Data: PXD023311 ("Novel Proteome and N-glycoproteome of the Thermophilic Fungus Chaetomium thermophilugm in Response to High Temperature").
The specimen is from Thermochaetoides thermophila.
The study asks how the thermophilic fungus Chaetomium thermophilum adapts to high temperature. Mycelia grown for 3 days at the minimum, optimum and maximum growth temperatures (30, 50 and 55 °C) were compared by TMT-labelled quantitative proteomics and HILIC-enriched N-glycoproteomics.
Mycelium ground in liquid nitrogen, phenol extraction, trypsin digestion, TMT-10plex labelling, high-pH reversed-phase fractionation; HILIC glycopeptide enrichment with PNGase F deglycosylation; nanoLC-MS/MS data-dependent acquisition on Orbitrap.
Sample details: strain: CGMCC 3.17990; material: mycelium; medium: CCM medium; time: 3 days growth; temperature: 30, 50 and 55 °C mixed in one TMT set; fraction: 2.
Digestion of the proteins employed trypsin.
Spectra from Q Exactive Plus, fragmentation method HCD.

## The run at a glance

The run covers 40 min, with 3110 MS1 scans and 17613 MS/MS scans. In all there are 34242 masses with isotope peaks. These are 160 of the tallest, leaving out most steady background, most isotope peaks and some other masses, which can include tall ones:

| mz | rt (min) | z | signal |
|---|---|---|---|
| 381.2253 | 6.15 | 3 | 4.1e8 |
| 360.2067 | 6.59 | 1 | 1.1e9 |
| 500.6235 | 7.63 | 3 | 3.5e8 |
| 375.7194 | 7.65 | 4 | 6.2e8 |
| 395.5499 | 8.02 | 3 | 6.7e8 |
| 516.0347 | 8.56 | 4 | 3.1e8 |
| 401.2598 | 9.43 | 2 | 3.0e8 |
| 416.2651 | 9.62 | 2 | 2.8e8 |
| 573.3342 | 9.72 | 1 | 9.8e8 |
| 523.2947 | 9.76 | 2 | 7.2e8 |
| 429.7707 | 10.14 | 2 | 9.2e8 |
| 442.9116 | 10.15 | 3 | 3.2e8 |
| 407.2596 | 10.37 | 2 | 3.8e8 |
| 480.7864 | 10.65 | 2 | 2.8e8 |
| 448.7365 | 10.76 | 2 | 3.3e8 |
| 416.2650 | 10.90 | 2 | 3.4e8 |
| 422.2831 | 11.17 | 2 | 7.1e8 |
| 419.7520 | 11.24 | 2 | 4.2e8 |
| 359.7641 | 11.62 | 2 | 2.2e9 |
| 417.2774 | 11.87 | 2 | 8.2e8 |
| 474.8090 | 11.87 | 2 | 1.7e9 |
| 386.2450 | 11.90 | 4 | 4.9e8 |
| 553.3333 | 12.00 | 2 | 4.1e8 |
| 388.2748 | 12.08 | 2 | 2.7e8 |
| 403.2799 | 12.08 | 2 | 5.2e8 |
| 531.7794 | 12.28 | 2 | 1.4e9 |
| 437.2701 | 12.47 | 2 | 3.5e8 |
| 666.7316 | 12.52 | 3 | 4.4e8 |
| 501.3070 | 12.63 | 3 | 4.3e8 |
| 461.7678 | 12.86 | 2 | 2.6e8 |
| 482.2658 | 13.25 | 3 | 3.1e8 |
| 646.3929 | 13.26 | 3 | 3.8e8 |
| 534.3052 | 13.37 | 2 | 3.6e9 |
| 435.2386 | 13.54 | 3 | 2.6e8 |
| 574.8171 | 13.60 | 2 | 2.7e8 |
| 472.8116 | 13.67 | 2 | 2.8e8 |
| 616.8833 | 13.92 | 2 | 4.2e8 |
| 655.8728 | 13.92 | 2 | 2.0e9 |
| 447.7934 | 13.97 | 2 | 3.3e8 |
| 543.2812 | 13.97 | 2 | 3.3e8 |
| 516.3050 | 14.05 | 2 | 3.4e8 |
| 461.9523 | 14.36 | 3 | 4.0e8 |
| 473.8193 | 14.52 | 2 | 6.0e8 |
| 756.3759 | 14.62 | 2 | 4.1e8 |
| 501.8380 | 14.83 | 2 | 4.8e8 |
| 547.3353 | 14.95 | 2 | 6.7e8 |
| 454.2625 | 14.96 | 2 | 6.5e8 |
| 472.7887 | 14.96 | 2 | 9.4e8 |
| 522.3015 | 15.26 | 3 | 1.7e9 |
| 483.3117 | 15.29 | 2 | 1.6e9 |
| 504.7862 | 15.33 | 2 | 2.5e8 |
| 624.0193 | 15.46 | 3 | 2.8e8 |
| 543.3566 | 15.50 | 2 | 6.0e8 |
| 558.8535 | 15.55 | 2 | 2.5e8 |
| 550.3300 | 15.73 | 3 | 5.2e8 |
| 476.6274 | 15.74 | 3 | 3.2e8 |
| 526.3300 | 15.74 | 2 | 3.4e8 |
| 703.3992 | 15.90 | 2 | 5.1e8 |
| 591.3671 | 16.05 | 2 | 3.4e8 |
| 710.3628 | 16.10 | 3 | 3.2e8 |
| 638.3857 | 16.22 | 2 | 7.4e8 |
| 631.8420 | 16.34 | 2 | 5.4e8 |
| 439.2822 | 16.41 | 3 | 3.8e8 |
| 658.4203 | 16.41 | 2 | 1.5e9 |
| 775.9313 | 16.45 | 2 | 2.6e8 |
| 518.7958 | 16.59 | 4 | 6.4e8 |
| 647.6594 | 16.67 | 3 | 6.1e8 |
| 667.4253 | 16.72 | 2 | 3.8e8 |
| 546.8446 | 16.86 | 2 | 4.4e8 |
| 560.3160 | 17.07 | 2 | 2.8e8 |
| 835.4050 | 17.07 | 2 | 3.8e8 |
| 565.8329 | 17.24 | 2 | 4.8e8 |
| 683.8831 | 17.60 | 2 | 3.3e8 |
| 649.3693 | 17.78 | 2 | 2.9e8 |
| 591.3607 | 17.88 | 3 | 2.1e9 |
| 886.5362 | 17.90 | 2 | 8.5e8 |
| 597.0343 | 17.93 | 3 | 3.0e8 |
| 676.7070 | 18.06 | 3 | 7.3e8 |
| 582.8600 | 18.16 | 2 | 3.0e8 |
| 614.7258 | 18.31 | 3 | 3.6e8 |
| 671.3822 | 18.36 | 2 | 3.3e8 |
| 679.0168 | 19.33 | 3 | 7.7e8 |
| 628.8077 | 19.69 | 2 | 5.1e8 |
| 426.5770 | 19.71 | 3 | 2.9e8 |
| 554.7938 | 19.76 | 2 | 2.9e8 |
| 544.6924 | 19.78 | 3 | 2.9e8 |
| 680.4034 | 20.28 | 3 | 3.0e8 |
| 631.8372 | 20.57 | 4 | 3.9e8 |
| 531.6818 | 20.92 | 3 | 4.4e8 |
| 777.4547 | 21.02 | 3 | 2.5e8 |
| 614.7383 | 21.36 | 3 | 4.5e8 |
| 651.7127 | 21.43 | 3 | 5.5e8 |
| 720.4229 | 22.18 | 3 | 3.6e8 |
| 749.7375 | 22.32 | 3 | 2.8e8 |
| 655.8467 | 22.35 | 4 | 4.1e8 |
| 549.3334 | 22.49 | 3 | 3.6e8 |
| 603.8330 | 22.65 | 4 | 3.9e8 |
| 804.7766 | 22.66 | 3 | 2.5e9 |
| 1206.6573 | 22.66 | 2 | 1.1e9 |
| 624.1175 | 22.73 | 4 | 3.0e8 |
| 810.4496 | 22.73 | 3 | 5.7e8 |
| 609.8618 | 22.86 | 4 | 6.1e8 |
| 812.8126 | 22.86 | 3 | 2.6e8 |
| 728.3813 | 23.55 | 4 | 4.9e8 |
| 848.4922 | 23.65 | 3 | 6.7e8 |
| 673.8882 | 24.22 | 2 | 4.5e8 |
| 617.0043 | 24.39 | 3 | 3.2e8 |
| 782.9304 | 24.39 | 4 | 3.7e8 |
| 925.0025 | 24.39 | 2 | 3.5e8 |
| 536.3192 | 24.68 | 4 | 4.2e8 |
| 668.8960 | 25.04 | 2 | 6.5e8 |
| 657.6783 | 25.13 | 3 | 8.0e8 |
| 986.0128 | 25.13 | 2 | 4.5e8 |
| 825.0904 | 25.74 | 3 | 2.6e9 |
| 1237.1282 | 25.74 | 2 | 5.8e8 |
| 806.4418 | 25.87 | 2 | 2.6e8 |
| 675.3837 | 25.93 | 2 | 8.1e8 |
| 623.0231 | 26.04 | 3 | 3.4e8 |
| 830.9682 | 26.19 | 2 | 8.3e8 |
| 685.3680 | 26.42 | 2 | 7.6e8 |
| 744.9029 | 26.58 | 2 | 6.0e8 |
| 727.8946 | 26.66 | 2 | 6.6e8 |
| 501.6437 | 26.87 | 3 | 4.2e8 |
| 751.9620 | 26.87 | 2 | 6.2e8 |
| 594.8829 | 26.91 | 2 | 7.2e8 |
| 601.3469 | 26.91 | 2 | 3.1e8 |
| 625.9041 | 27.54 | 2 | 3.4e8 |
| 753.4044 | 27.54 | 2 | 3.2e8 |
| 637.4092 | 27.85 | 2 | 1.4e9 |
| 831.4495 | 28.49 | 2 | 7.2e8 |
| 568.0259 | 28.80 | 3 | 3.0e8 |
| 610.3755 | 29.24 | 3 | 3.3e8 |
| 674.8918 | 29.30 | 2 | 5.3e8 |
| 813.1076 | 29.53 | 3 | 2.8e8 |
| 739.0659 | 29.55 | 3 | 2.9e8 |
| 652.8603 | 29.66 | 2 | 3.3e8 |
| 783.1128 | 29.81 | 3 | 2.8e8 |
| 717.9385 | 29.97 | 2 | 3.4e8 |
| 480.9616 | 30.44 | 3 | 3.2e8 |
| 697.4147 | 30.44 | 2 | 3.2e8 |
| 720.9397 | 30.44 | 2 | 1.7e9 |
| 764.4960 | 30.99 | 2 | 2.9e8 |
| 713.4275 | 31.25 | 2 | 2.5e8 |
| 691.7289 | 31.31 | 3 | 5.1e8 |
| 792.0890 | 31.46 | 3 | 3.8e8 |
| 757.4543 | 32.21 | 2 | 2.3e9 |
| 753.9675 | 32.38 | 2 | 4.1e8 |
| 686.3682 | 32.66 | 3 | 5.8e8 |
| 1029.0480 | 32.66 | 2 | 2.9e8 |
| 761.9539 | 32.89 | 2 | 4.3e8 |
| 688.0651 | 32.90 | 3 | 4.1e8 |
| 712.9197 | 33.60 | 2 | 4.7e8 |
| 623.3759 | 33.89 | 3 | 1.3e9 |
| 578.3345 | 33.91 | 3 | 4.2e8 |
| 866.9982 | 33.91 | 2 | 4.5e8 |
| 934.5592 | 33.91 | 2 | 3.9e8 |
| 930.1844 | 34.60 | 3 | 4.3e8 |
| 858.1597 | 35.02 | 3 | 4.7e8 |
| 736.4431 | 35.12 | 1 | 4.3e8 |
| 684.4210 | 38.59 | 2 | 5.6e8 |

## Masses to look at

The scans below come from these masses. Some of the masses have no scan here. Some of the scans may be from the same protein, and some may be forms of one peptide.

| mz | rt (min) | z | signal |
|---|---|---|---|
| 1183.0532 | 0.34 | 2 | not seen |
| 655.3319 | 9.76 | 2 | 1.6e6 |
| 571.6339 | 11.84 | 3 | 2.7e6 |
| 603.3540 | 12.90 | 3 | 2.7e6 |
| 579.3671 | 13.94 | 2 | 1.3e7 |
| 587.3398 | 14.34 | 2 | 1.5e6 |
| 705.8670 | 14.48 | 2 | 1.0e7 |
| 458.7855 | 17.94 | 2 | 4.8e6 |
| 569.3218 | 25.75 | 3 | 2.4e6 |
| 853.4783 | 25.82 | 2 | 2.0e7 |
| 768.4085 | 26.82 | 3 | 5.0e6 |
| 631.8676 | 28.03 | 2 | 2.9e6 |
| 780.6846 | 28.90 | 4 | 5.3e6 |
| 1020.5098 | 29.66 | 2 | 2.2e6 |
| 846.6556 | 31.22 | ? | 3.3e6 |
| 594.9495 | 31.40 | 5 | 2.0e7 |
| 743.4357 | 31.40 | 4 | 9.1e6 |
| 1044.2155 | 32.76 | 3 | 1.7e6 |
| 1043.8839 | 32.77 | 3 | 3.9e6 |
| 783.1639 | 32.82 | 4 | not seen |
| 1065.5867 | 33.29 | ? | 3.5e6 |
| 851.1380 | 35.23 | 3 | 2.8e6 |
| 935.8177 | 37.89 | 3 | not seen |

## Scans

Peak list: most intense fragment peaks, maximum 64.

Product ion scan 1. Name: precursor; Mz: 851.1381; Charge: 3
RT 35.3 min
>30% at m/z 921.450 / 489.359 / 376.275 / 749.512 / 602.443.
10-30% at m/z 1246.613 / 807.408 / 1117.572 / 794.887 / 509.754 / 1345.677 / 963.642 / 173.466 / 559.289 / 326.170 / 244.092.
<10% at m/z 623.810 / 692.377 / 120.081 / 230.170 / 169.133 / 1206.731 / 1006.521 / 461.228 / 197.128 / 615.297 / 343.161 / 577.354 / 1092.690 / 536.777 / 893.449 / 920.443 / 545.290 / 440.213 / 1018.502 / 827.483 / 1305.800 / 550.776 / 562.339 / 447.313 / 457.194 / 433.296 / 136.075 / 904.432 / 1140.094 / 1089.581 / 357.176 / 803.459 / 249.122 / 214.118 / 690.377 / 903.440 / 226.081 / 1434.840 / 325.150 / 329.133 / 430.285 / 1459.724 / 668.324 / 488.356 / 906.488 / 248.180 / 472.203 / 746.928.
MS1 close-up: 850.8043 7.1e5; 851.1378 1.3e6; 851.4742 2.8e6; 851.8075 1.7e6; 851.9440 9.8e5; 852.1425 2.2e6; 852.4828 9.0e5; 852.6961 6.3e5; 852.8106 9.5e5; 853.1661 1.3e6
What each peak is:
120.08	imm F
169.13	internal PV-CO
197.13	internal PV
214.12	internal VN
226.08	internal NE-H2O
230.17	whole tag
244.09	internal NE
249.12	internal TF
325.15	internal EVN-H2O
326.17	internal PVE
343.16	internal EVN
357.18	internal NEL
376.28	y1
430.29	b2
440.21	internal NPVE
472.20	internal EVNE
489.36	y2
577.35	b3
602.44	y3
668.32	internal PVEVNE
692.38	b4
749.51	y4
807.41	b5
893.45	a6
903.44	b6-H2O
904.43	b6-NH3
921.45	b6
963.64	y6
1018.50	b7
1089.58	a8
1092.69	y7
1117.57	b8
1206.73	y8
1246.61	b9
1305.80	y9
1345.68	b10
1434.84	y10
1459.72	b11
Candidate peptides:
1) (tmt)-SLFDDNPVEVNELTFIIK(tmt) - 0.99
Source protein: t-SNARE coiled-coil homology domain-containing protein (CTHT_0011500, G0S0W7, Chaetomium thermophilum)

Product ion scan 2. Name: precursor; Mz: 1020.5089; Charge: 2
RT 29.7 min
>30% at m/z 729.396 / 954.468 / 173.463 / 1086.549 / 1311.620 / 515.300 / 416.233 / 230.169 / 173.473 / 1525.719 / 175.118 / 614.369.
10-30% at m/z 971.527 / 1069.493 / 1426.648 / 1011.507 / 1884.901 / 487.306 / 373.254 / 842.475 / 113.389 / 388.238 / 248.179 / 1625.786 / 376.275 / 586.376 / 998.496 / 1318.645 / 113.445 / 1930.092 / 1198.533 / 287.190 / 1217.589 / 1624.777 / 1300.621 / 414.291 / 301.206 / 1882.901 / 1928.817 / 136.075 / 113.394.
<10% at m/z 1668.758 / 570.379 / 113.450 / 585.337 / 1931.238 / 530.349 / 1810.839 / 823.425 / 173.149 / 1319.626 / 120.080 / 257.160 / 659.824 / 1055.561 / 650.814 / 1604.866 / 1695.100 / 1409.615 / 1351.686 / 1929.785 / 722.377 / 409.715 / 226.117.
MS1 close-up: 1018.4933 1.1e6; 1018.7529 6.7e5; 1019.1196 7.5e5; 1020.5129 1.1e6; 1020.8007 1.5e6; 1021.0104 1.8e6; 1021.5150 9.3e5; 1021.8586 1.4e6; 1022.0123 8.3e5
What each peak is:
136.08	imm Y
175.12	y1
230.17	whole tag
257.16	y2-NH3
287.19	b1
373.25	y3
388.24	a2
416.23	b2
487.31	a3
515.30	b3
586.38	a4
614.37	b4
722.38	y6
729.40	b5
823.43	y7
842.48	b6
954.47	y8
971.53	b7
1011.51	parent-H2O²⁺
1069.49	y9
1086.55	b8
1198.53	y10
1217.59	b9
1300.62	b10-H2O
1311.62	y11
1318.65	b10
1409.62	y12-NH3
1426.65	y12
1525.72	y13
1624.78	y14
1625.79	y14 M+1
Candidate peptides:
1) (tmt)-GEVVDLEDMTYGEVVR - 0.99
Source protein: Fatty acid synthase subunit beta (CTHT_0037750, G0S867, Chaetomium thermophilum)

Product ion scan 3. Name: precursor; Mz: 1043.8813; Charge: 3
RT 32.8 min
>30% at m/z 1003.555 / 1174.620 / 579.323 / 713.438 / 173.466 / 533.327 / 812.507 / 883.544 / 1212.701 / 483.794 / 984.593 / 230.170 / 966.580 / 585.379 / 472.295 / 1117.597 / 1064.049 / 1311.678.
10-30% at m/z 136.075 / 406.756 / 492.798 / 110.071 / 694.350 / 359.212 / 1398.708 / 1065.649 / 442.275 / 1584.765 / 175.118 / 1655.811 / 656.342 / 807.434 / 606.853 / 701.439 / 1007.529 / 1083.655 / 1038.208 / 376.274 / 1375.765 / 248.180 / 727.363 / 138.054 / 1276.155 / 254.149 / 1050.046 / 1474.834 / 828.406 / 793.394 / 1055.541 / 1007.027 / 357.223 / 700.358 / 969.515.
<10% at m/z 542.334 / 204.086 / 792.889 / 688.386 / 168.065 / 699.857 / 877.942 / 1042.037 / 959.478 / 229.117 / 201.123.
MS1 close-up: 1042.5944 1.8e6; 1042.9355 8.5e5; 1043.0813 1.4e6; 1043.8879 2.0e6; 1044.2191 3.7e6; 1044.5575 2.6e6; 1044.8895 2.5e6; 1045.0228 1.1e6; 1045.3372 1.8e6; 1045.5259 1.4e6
What each peak is:
110.07	imm H
136.08	imm Y
175.12	y1
201.12	internal TV
229.12	internal VE
230.17	whole tag
359.21	b1
472.30	b2
579.32	y4
585.38	b3
656.34	y11²⁺
694.35	y5
699.86	y12²⁺
700.36	y12²⁺ M+1
713.44	b4
792.89	y14²⁺
793.39	y14²⁺ M+1
807.43	y6
812.51	b5
828.41	y15²⁺
877.94	y16²⁺
883.54	b6
959.48	y17²⁺
966.58	b7-H2O
969.52	b16-H2O²⁺
984.59	b7
1003.56	y8
1007.03	b17²⁺
1007.53	b17²⁺ M+1
1038.21	parent-NH3³⁺
1055.54	b18-NH3²⁺
1064.05	b18²⁺
1065.65	b8-H2O
1083.66	b8
1117.60	y9
1174.62	y10
1212.70	b9
1276.16	b22²⁺
1311.68	y11
1375.77	b10
1398.71	y12
1474.83	b11
1584.77	y14
1655.81	y15
Candidate peptides:
1) (tmt)-EIIQVATVEYVAGESHGNPVIDYLQR - 0.99
Source protein: Fatty acid synthase subunit beta (CTHT_0037750, G0S867, Chaetomium thermophilum)

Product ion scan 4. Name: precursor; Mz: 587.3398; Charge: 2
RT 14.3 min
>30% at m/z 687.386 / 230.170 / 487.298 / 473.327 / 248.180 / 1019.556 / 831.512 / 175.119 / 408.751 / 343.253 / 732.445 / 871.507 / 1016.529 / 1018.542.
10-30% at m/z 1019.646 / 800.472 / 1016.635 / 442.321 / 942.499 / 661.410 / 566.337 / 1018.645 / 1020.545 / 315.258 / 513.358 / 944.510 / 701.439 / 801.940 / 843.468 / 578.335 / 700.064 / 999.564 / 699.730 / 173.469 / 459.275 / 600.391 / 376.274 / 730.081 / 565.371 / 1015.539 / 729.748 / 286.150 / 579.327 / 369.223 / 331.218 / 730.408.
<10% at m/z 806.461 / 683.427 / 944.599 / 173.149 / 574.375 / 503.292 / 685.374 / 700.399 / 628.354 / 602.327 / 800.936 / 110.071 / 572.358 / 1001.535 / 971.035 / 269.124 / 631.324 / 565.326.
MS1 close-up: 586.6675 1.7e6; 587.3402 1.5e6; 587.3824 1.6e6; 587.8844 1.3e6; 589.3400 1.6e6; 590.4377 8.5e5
What each peak is:
175.12	y1
230.17	whole tag
286.15	y2-NH3
331.22	b1
459.28	b2
487.30	y4
572.36	b3
578.34	parent-H2O²⁺
602.33	y5
687.39	b4
800.47	b5
843.47	y7
871.51	b6
999.56	b7
Candidate peptides:
1) (tmt)-TQIDLAQR - 0.99
Source protein: Eukaryotic translation initiation factor 3 subunit F (CTHT_0051990, G0SDJ3, Chaetomium thermophilum)
Further peaks fit a co-eluting peptide: (tmt)-IVASTPK(tmt)/2 at m/z 587.38, with y1 376.27, b2 442.32, y2 473.33, b3 513.36, y3 574.38, b4 600.39, y4 661.41, b5 701.44, y5 732.45, y6 831.51

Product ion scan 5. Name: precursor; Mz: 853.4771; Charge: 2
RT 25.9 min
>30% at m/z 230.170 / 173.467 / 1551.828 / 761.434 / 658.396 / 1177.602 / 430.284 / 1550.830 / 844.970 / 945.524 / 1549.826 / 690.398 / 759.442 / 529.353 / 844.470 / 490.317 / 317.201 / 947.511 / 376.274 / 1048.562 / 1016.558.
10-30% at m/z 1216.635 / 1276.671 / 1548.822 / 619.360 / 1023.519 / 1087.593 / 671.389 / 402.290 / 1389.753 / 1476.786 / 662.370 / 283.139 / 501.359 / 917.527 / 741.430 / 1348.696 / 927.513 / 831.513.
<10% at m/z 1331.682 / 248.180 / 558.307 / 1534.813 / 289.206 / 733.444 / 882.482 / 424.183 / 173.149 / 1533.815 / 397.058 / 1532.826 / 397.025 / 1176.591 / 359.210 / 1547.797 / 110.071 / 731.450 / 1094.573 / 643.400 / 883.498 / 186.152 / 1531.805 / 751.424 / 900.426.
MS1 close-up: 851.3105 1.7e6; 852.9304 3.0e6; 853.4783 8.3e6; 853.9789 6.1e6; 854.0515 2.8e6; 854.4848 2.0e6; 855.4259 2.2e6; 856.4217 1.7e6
What each peak is:
230.17	whole tag
289.21	a1
317.20	b1
376.27	y1
402.29	a2
430.28	b2
490.32	y2
501.36	a3
529.35	b3
619.36	y3
658.40	b4
690.40	y4
731.45	a5
741.43	b5-H2O
759.44	b5
761.43	y5
844.47	parent-H2O²⁺
844.97	parent-NH3²⁺
917.53	a6
927.51	b6-H2O
945.52	b6
947.51	y6
1016.56	b7
1048.56	y7
1087.59	b8
1177.60	y8
1216.64	b9
1276.67	y9
1389.75	y10
Candidate peptides:
1) (tmt)-SLVETWAAENK(tmt) - 0.99
Source protein: Fatty acid synthase subunit beta (CTHT_0037750, G0S867, Chaetomium thermophilum)

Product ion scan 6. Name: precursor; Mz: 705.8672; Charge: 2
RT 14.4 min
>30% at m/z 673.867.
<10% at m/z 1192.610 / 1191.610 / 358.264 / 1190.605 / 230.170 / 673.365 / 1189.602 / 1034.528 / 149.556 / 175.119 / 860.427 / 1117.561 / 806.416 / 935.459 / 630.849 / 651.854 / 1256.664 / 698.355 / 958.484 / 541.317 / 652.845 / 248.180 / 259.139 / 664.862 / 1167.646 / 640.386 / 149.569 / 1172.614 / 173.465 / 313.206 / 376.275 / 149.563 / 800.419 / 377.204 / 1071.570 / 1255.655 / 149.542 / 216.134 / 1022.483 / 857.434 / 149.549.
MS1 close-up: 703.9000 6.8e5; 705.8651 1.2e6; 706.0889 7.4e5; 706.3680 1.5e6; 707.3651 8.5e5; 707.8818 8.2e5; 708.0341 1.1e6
What each peak is:
175.12	y1
230.17	whole tag
259.14	y2-NH3
377.20	b1
541.32	b3-CH4SO
640.39	b4-CH4SO
673.87	parent-CH4SO²⁺
800.42	b5-CH4SO
806.42	y7
857.43	b6-CH4SO
935.46	y8
958.48	b7-CH4SO
1022.48	b7
1034.53	y9
1071.57	b8-CH4SO
1117.56	b8-H2O
1172.61	b9-CH4SO
Candidate peptides:
1) (tmt)-M(ox)VEVC(cam)GTITR - 0.90
Source protein: Fatty acid synthase subunit beta (CTHT_0037750, G0S867, Chaetomium thermophilum)

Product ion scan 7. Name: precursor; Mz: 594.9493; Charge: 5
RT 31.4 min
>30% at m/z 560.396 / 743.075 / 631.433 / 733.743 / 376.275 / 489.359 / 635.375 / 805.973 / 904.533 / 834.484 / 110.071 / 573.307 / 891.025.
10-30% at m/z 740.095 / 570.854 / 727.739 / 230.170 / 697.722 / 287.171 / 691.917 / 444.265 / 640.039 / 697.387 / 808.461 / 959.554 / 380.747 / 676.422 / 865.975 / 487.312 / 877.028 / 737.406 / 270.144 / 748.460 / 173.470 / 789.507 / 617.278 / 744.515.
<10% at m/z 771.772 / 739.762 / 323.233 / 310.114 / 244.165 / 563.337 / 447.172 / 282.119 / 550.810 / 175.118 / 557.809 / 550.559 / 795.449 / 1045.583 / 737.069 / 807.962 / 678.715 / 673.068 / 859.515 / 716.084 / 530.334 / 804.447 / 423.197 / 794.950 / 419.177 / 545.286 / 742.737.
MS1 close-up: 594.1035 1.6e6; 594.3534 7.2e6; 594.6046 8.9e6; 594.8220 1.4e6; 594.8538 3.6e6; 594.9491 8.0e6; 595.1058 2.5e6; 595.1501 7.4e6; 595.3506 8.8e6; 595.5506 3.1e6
What each peak is:
110.07	imm H
230.17	whole tag
310.11	internal HN(deam)G
376.28	y1
423.20	internal DGIH
444.27	b2
447.17	internal HN(deam)GH
489.36	y2
560.40	y3
570.85	b6²⁺
573.31	b3
631.43	y4
635.38	b7²⁺
640.04	b13³⁺
691.92	b8²⁺
697.39	b15³⁺
697.72	b15³⁺ M+1
743.08	b16³⁺
744.52	y5
748.46	b9²⁺
794.95	y13²⁺
795.45	y13²⁺ M+1
804.45	b18³⁺
805.97	b10²⁺
834.48	b11²⁺
891.03	b12²⁺
959.55	b13²⁺
1045.58	b15²⁺
Candidate peptides:
1) (tmt)-VDEPIK(tmt)EILDGIHN(deam)GHIAALK(tmt) - 0.95
Source protein: Fatty acid synthase subunit beta (CTHT_0037750, G0S867, Chaetomium thermophilum)

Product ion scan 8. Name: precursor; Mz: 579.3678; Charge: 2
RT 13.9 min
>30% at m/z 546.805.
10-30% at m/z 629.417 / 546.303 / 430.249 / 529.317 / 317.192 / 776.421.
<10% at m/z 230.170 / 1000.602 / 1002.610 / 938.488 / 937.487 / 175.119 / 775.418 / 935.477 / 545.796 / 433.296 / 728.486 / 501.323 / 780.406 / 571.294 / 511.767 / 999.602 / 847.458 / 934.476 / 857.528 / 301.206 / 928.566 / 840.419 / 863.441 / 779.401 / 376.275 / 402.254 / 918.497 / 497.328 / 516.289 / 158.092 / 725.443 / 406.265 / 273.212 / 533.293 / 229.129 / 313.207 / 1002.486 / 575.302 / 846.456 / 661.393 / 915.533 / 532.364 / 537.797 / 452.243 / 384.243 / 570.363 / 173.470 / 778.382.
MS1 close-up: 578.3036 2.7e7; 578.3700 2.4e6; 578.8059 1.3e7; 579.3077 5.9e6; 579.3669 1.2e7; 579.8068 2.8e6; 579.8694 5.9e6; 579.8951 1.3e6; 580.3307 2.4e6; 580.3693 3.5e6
What each peak is:
230.17	whole tag
273.21	a1
301.21	b1
376.28	y1
402.25	a2
430.25	b2
433.30	y2
501.32	a3
529.32	b3
532.36	y3
570.36	parent-H2O²⁺
629.42	y4
725.44	b5
728.49	y5
857.53	y6
Candidate peptides:
1) (tmt)-AEVPVGK(tmt) - 0.99
Source protein: COP9 signalosome complex subunit 4 (CTHT_0003680, G0RZP3, Chaetomium thermophilum)

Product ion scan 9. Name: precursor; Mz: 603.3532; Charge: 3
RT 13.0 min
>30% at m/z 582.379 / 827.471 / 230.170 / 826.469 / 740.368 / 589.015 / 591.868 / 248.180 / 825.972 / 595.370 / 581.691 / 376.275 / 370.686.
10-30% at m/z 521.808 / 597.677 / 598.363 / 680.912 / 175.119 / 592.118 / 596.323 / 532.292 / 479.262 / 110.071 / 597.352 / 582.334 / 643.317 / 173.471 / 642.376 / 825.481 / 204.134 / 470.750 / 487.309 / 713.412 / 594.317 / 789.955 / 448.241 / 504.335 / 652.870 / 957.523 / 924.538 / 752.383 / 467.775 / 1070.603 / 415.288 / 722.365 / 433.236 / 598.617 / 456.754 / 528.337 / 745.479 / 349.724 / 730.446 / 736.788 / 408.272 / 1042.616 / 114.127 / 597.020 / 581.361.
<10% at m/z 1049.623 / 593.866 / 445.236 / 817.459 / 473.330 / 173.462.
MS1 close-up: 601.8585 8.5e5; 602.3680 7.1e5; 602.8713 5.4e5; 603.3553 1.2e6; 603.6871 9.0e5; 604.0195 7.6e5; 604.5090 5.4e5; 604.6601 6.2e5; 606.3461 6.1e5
What each peak is:
230.17	whole tag
376.28	y1
448.24	b1
467.78	b3²⁺
487.31	y2-NH3
504.34	y2
532.29	b4²⁺
596.32	b6²⁺
597.35	parent-H2O³⁺
597.68	parent-NH3³⁺
652.87	b7²⁺
680.91	y8²⁺
745.48	y5
Candidate peptides:
1) (tmt)-W(diox)K(tmt)EEGAIQK(tmt) - 0.90
Source protein: Xylulose kinase (CTHT_0022560, G0S4E8, Chaetomium thermophilum)

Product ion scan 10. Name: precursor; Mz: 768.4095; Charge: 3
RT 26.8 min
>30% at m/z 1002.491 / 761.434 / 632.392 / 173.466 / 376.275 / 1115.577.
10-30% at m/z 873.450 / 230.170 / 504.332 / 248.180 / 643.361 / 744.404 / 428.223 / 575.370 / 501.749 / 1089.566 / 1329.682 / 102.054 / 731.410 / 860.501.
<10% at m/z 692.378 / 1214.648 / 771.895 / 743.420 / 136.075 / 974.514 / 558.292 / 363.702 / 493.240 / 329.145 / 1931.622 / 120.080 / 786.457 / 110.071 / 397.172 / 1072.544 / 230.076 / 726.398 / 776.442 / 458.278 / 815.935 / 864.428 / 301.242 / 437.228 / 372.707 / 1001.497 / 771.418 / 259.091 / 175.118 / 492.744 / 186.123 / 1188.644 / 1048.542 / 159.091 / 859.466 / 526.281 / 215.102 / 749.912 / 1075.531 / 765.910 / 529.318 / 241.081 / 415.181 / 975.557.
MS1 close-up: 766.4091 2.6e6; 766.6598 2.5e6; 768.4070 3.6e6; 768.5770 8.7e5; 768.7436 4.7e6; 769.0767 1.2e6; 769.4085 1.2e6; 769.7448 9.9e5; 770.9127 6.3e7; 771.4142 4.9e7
What each peak is:
102.05	imm E
215.10	internal VD
230.08	internal DN
230.17	whole tag
241.08	internal EE-H2O
259.09	internal EE
329.15	internal VDN
372.71	y5-NH3²⁺
376.28	y1
458.28	b2
504.33	y2
529.32	b3
575.37	y3
632.39	y4
643.36	b4
726.40	b5-H2O
743.42	y5-H2O
744.40	b5
761.43	y5
771.90	y12-NH3²⁺
860.50	y6
873.45	b6
1002.49	b7
1072.54	y8-NH3
1089.57	y8
1115.58	b8
1188.64	y9
1214.65	b9
1329.68	b10
Candidate peptides:
1) (tmt)-IDANTEEIVDNVEGAQK(tmt) - 0.99
Source protein: t-SNARE coiled-coil homology domain-containing protein (CTHT_0011500, G0S0W7, Chaetomium thermophilum)

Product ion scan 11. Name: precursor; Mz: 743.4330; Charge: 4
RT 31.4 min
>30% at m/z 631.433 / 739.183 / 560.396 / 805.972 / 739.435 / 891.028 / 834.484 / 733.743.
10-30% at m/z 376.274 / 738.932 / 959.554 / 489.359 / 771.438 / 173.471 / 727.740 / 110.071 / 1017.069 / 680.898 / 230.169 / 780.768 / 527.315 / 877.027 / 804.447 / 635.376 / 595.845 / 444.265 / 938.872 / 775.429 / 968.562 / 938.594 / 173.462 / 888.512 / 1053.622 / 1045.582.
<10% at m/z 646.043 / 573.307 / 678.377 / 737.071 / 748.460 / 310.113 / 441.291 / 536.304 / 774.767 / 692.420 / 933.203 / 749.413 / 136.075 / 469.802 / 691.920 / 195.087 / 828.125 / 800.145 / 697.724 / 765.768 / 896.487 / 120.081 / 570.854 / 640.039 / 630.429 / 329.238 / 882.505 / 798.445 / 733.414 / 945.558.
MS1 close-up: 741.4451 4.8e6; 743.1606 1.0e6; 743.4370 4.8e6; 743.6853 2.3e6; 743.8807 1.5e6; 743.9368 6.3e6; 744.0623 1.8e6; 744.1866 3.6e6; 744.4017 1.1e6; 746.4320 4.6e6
The same neutral mass as scan 7, in a different charge state and at about the same time. Shared peaks include that scan's b13²⁺, b13³⁺, b15²⁺, b18³⁺, y1, y2, y3 and y4.
What each peak is:
110.07	imm H
195.09	internal GH
230.17	whole tag
310.11	internal HN(deam)G
329.24	b1
376.27	y1
441.29	y6²⁺
444.27	b2
469.80	y7²⁺
489.36	y2
527.32	y8²⁺
560.40	y3
570.85	b6²⁺
573.31	b3
595.85	y9²⁺
631.43	y4
635.38	b7²⁺
640.04	b13³⁺
678.38	b14³⁺
680.90	y11²⁺
691.92	b8²⁺
692.42	b8²⁺ M+1
738.93	parent-H2O⁴⁺
739.18	parent-NH3⁴⁺
739.44	parent-NH3⁴⁺ M+1
748.46	b9²⁺
780.77	b17³⁺
800.15	y18³⁺
804.45	b18³⁺
805.97	b10²⁺
828.13	b19³⁺
834.48	b11²⁺
882.51	b12-NH3²⁺
891.03	b12²⁺
938.59	y7
959.55	b13²⁺
1017.07	b14²⁺
1045.58	b15²⁺
1053.62	y8
Candidate peptides:
1) (tmt)-VDEPIK(tmt)EILDGIHN(deam)GHIAALK(tmt) - 0.99
Source protein: Fatty acid synthase subunit beta (CTHT_0037750, G0S867, Chaetomium thermophilum)

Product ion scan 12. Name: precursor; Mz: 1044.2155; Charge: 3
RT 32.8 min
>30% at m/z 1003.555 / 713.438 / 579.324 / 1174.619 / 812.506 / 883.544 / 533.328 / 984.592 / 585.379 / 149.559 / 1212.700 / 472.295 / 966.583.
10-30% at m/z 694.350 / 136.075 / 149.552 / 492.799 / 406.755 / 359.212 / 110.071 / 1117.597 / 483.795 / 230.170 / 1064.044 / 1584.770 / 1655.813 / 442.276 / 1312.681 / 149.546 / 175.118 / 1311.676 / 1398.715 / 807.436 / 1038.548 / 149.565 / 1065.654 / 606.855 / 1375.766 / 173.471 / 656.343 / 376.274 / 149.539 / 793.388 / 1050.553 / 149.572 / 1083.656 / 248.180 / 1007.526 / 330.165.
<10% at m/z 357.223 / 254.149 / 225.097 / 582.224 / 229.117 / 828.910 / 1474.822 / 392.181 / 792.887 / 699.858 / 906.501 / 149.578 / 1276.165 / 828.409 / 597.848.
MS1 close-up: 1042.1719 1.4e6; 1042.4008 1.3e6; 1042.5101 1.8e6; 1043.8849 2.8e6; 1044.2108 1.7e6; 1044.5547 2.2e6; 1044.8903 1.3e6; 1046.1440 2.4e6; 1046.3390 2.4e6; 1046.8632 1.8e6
What each peak is:
110.07	imm H
136.08	imm Y
175.12	y1
225.10	internal SH
229.12	internal VE
230.17	whole tag
330.17	internal TVE
359.21	b1
392.18	internal VEY
472.30	b2
579.32	y4
585.38	b3
656.34	y11²⁺
694.35	y5
699.86	y12²⁺
713.44	b4
792.89	y14²⁺
793.39	y14²⁺ M+1
807.44	y6
812.51	b5
828.41	y15²⁺
828.91	y15²⁺ M+1
883.54	b6
906.50	y7
966.58	b7-H2O
984.59	b7
1003.56	y8
1064.04	b18²⁺
1065.65	b8-H2O
1083.66	b8
1117.60	y9
1174.62	y10
1212.70	b9
1276.17	b22²⁺
1311.68	y11
1312.68	y11 M+1
1375.77	b10
1398.72	y12
1474.82	b11
1584.77	y14
1655.81	y15
Candidate peptides:
1) (tmt)-EIIQVATVEYVAGESHGNPVIDYLQR as its M+1 isotope - 0.99
Source protein: Fatty acid synthase subunit beta (CTHT_0037750, G0S867, Chaetomium thermophilum)

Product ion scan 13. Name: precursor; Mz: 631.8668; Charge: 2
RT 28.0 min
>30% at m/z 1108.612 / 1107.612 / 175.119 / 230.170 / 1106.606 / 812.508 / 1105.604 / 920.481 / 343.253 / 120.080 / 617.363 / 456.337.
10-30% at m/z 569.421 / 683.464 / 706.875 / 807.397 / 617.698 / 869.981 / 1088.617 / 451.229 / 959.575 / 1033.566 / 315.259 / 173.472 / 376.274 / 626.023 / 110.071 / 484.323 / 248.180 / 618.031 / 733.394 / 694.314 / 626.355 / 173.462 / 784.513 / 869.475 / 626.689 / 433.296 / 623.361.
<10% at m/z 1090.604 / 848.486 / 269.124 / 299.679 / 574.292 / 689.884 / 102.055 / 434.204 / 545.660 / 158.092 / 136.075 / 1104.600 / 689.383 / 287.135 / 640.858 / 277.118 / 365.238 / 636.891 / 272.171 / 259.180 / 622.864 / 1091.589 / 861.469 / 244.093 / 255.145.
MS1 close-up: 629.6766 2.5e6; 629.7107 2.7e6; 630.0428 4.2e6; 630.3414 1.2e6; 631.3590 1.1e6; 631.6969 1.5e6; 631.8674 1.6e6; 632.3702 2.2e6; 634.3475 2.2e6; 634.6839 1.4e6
What each peak is:
102.06	imm E
120.08	imm F
158.09	y1-NH3
175.12	y1
230.17	whole tag
287.14	y2-NH3
315.26	a1
343.25	b1
434.20	y3-NH3
451.23	y3
456.34	b2
569.42	b3
622.86	parent-H2O²⁺
683.46	b4
694.31	y5
784.51	a5
807.40	y6
812.51	b5
920.48	y7
959.58	b6
1088.62	b7
Candidate peptides:
1) (tmt)-LILNEFER - 0.99
Source protein: Fatty acid synthase subunit beta (CTHT_0037750, G0S867, Chaetomium thermophilum)

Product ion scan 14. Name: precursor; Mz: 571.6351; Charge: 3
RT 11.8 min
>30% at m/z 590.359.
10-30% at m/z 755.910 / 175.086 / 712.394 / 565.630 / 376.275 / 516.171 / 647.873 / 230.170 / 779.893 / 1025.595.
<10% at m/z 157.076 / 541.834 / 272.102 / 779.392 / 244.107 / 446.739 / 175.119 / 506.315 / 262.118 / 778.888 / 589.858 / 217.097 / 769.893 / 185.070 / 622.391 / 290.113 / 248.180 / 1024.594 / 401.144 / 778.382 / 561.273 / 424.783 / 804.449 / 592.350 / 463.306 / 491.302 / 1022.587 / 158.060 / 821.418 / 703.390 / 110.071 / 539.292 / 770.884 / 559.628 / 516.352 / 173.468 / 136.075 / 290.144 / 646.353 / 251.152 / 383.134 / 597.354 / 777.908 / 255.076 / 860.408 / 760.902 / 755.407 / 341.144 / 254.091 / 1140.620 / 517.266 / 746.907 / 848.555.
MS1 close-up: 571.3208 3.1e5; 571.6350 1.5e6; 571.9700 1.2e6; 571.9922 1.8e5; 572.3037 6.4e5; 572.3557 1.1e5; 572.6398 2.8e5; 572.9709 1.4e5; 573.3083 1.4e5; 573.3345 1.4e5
What each peak is:
136.08	imm Y
230.17	whole tag
251.15	b2²⁺
376.28	y1
446.74	b5²⁺
463.31	y2
561.27	b7²⁺
565.63	parent-H2O³⁺
592.35	y3
597.35	b3-NH3
821.42	y5
Candidate peptides:
1) (tmt)-RDLYDNDESK(tmt) - 0.55
Source protein: Fatty acid synthase subunit beta (CTHT_0037750, G0S867, Chaetomium thermophilum), if the peptide is right

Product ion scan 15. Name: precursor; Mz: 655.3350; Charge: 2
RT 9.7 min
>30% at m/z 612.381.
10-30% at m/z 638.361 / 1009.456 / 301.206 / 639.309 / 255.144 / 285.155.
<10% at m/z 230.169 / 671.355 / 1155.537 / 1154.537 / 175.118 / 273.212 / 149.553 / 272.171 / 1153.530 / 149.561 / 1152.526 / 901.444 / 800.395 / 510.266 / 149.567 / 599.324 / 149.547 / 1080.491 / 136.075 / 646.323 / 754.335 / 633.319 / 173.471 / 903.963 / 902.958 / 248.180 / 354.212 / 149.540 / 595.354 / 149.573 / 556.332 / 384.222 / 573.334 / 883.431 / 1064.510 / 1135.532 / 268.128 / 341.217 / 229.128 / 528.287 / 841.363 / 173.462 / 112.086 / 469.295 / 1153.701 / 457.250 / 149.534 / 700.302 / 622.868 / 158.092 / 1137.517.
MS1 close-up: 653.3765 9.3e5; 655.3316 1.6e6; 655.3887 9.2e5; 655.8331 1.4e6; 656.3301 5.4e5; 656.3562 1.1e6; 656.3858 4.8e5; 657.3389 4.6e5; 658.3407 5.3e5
What each peak is:
112.09	imm R-NH3
136.08	imm Y
158.09	y1-NH3
175.12	y1
229.13	y2-NH3
230.17	whole tag
273.21	a1
301.21	b1
469.30	b3
510.27	y4
556.33	b4
639.31	y5
646.32	parent-H2O²⁺
671.36	b5
754.34	y6
800.40	b6
841.36	y7
883.43	b7-H2O
901.44	b7
1009.46	y9
1064.51	b8
Candidate peptides:
1) (tmt)-APASN(deam)ETYAR - 0.99
Source protein: Fatty acid synthase subunit beta (CTHT_0037750, G0S867, Chaetomium thermophilum)

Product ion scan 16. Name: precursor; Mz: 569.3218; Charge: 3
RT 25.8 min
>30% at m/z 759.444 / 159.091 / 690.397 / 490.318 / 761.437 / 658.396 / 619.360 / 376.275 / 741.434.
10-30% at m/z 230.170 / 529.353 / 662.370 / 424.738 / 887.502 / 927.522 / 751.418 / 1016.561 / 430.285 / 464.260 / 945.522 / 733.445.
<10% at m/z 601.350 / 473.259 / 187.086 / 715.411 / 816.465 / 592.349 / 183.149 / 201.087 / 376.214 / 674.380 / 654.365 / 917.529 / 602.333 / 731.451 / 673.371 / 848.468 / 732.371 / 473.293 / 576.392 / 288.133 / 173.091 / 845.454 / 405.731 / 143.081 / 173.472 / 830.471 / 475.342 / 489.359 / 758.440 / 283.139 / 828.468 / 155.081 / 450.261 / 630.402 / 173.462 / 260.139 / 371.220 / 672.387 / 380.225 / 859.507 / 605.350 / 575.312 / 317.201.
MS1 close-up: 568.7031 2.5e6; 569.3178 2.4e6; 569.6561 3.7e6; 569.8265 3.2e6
The same neutral mass as scan 5, in a different charge state and at about the same time. Shared peaks include scan 5's b5, b6, b7, y1, y2, y3, y4 and y5.
What each peak is:
143.08	internal AA
159.09	imm W
173.09	internal AE-CO
201.09	internal AE
230.17	whole tag
260.14	internal TW-CO
288.13	internal TW
317.20	b1
376.28	y1
430.29	b2
473.29	y2-NH3
490.32	y2
529.35	b3
601.35	y3-H2O
602.33	y3-NH3
619.36	y3
630.40	a4
658.40	b4
672.39	y4-H2O
673.37	y4-NH3
690.40	y4
731.45	a5
741.43	b5-H2O
759.44	b5
761.44	y5
917.53	a6
945.52	b6
1016.56	b7
Candidate peptides:
1) (tmt)-SLVETWAAENK(tmt) - 0.99
Source protein: Fatty acid synthase subunit beta (CTHT_0037750, G0S867, Chaetomium thermophilum)
Further peaks fit a co-eluting peptide: (tmt)-VFEGVPPPYDK(tmt)/3 at m/z 569.32, with b3 605.35, y3 654.37, b4 662.37, y4 751.42, y5 848.47

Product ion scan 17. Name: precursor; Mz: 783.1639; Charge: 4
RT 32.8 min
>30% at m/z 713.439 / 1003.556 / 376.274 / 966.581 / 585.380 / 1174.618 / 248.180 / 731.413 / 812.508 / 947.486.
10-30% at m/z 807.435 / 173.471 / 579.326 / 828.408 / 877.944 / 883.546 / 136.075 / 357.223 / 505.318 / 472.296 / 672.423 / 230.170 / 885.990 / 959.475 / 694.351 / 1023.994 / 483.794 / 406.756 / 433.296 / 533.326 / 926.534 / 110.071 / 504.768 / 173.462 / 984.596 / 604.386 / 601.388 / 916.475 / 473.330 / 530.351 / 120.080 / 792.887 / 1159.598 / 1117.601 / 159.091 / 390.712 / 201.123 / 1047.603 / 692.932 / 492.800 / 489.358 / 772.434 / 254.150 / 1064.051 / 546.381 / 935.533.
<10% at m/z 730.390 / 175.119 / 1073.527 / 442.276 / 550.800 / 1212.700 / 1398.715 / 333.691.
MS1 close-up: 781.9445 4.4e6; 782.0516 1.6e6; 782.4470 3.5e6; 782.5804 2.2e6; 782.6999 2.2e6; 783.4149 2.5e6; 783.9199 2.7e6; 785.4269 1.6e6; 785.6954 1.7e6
Same neutral mass as scan 3, at another charge and at about the same time. The peaks in common include scan 3's y8, y9, y10, y12, y14²⁺, y15²⁺, y16²⁺ and y17²⁺.
What each peak is:
110.07	imm H
136.08	imm Y
175.12	y1
201.12	internal TV
230.17	whole tag
472.30	b2
579.33	y4
585.38	b3
694.35	y5
713.44	b4
792.89	y14²⁺
807.44	y6
812.51	b5
828.41	y15²⁺
877.94	y16²⁺
883.55	b6
959.48	y17²⁺
966.58	b7-H2O
984.60	b7
1003.56	y8
1023.99	y18²⁺
1064.05	b18²⁺
1073.53	y19²⁺
1117.60	y9
1174.62	y10
1212.70	b9
1398.72	y12
Candidate peptides:
1) (tmt)-EIIQVATVEYVAGESHGNPVIDYLQR - 0.99
Source protein: Fatty acid synthase subunit beta (CTHT_0037750, G0S867, Chaetomium thermophilum)

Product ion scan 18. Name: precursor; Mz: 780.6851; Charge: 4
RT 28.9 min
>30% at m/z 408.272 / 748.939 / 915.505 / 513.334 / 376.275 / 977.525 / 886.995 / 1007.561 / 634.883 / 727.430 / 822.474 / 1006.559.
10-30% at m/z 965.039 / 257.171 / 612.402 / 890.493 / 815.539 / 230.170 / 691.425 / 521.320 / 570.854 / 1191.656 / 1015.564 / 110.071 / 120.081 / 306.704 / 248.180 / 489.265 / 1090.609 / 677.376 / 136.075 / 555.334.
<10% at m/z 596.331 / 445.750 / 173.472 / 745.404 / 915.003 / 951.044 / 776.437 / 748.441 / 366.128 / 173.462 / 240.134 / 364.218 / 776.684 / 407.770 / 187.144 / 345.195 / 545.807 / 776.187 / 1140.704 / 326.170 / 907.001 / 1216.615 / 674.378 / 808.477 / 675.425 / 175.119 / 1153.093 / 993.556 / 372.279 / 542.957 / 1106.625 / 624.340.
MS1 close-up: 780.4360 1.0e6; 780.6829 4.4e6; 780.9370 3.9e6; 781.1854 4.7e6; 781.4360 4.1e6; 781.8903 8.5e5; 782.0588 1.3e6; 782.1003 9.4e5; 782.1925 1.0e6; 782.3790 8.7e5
What each peak is:
110.07	imm H
120.08	imm F
136.08	imm Y
230.17	whole tag
257.17	y2²⁺
306.70	y3²⁺
326.17	internal PEV
364.22	y4²⁺
366.13	internal SYD
376.28	y1
408.27	b3²⁺
445.75	y5²⁺
489.27	y6²⁺
513.33	y2
521.32	b5²⁺
545.81	y7²⁺
570.85	b6²⁺
596.33	y8²⁺
612.40	y3
634.88	b7²⁺
674.38	y10²⁺
691.43	b8²⁺
727.43	y4
748.94	b9²⁺
776.19	parent-H2O⁴⁺
776.44	parent-H2O⁴⁺ M+1
776.68	parent-H2O⁴⁺ M+2
815.54	b3
822.47	b10²⁺
887.00	b11²⁺
890.49	y5
915.51	b12²⁺
965.04	b13²⁺
977.53	y6
1006.56	b14-H2O²⁺
1015.56	b14²⁺
1090.61	y7
1106.63	b16-H2O²⁺
1140.70	b6
1153.09	y18²⁺
1191.66	y8
Candidate peptides:
1) (tmt)-LK(tmt)DPEVQLDFEGVTISYDVHK(tmt) - 0.99
Source protein: Fatty acid synthase subunit beta (CTHT_0037750, G0S867, Chaetomium thermophilum)

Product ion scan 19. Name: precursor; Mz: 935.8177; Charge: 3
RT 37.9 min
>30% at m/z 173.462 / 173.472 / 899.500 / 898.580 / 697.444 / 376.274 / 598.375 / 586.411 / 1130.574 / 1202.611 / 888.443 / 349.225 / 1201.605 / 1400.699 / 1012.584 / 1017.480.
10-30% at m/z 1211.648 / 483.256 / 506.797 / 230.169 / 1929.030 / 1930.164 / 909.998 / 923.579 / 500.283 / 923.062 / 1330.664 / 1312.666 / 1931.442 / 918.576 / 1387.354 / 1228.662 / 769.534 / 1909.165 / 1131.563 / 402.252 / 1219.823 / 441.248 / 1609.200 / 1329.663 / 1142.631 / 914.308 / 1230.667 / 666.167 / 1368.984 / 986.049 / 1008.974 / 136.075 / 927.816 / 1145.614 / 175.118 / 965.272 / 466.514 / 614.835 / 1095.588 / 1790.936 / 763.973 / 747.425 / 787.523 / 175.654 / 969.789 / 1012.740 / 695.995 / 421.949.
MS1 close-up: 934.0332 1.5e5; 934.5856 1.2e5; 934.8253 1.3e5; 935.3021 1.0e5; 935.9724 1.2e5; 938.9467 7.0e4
What each peak is:
175.12	y1
230.17	whole tag
402.25	b2
500.28	y4-CH4SO
598.38	b4
697.44	b5
888.44	y8-CH4SO
899.50	b7
1012.58	b8
1017.48	y9-CH4SO
1201.61	y11-CH4SO
1202.61	y11-CH4SO M+1
1228.66	b10
1329.66	y12-CH4SO
1330.66	y12-CH4SO M+1
1400.70	y13-CH4SO
Candidate peptides:
1) (tmt)-TAPVVSDIESLAQALESVSDM(ox)LER - 0.90
Source protein: Eukaryotic translation initiation factor 3 subunit F (CTHT_0051990, G0SDJ3, Chaetomium thermophilum)

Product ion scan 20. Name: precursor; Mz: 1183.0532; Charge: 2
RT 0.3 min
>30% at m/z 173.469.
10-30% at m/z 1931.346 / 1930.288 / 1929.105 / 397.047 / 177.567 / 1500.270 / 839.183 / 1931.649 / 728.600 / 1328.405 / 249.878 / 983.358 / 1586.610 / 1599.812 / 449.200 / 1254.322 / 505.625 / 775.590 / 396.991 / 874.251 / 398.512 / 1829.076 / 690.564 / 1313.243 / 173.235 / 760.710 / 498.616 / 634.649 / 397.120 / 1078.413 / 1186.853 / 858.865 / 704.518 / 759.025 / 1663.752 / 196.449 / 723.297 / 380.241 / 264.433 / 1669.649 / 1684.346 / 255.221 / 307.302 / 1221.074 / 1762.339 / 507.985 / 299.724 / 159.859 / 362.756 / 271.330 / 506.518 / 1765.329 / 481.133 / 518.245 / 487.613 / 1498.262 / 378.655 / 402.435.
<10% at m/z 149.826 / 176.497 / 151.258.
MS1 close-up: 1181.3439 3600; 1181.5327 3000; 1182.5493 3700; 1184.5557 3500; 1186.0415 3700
What each peak is: no ion series assigned
Candidate peptides: unknown

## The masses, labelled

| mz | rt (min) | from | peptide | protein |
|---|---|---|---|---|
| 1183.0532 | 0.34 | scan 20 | unknown | - |
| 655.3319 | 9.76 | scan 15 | (tmt)-APASN(deam)ETYAR | Fatty acid synthase subunit beta (G0S867) |
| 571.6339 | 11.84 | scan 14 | (tmt)-RDLYDNDESK(tmt) (uncertain) | Fatty acid synthase subunit beta (G0S867), if the peptide is right |
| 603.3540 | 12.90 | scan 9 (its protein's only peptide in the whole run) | (tmt)-W(diox)K(tmt)EEGAIQK(tmt) | Xylulose kinase (G0S4E8) (rests on one peptide) |
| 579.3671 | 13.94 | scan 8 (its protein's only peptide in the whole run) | (tmt)-AEVPVGK(tmt) | COP9 signalosome complex subunit 4 (G0RZP3) (rests on one peptide) |
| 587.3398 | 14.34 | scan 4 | (tmt)-TQIDLAQR | Eukaryotic translation initiation factor 3 subunit F (G0SDJ3) |
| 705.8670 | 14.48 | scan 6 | (tmt)-M(ox)VEVC(cam)GTITR | Fatty acid synthase subunit beta (G0S867) |
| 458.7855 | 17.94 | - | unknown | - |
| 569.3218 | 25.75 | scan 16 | (tmt)-SLVETWAAENK(tmt) | Fatty acid synthase subunit beta (G0S867) |
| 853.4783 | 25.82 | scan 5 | (tmt)-SLVETWAAENK(tmt) | Fatty acid synthase subunit beta (G0S867) |
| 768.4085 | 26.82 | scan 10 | (tmt)-IDANTEEIVDNVEGAQK(tmt) | t-SNARE coiled-coil homology domain-containing protein (G0S0W7) |
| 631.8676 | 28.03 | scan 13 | (tmt)-LILNEFER | Fatty acid synthase subunit beta (G0S867) |
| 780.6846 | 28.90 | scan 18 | (tmt)-LK(tmt)DPEVQLDFEGVTISYDVHK(tmt) | Fatty acid synthase subunit beta (G0S867) |
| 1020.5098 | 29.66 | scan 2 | (tmt)-GEVVDLEDMTYGEVVR | Fatty acid synthase subunit beta (G0S867) |
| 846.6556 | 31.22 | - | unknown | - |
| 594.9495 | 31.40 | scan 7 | (tmt)-VDEPIK(tmt)EILDGIHN(deam)GHIAALK(tmt) | Fatty acid synthase subunit beta (G0S867) |
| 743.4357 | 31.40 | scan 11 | (tmt)-VDEPIK(tmt)EILDGIHN(deam)GHIAALK(tmt) | Fatty acid synthase subunit beta (G0S867) |
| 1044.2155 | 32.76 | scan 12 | (tmt)-EIIQVATVEYVAGESHGNPVIDYLQR as its M+1 isotope | Fatty acid synthase subunit beta (G0S867) |
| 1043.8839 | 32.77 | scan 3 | (tmt)-EIIQVATVEYVAGESHGNPVIDYLQR | Fatty acid synthase subunit beta (G0S867) |
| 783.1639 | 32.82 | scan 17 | (tmt)-EIIQVATVEYVAGESHGNPVIDYLQR | Fatty acid synthase subunit beta (G0S867) |
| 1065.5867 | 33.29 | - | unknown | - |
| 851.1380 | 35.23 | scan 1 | (tmt)-SLFDDNPVEVNELTFIIK(tmt) | t-SNARE coiled-coil homology domain-containing protein (G0S0W7) |
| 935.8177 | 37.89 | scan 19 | (tmt)-TAPVVSDIESLAQALESVSDM(ox)LER | Eukaryotic translation initiation factor 3 subunit F (G0SDJ3) |

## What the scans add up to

- Scans 1 and 10: 2 peptides of t-SNARE coiled-coil homology domain-containing protein (CTHT_0011500, G0S0W7, Chaetomium thermophilum). These scans cover residues 78-95 and 261-277 of its 312 residues.
- Scans 2, 3, 5, 6, 7, 11, 12, 13, 15, 16, 17 and 18: 8 peptides of Fatty acid synthase subunit beta (CTHT_0037750, G0S867, Chaetomium thermophilum). These scans cover residues 104-111, 922-937, 1080-1100, 1121-1141, 1413-1422, 1524-1549, 1576-1585 and 1621-1631 of its 2122 residues. Scan 14 may belong here too.
- Scans 4 and 19: 2 peptides of Eukaryotic translation initiation factor 3 subunit F (CTHT_0051990, G0SDJ3, Chaetomium thermophilum). These scans cover residues 212-235 and 296-303 of its 384 residues.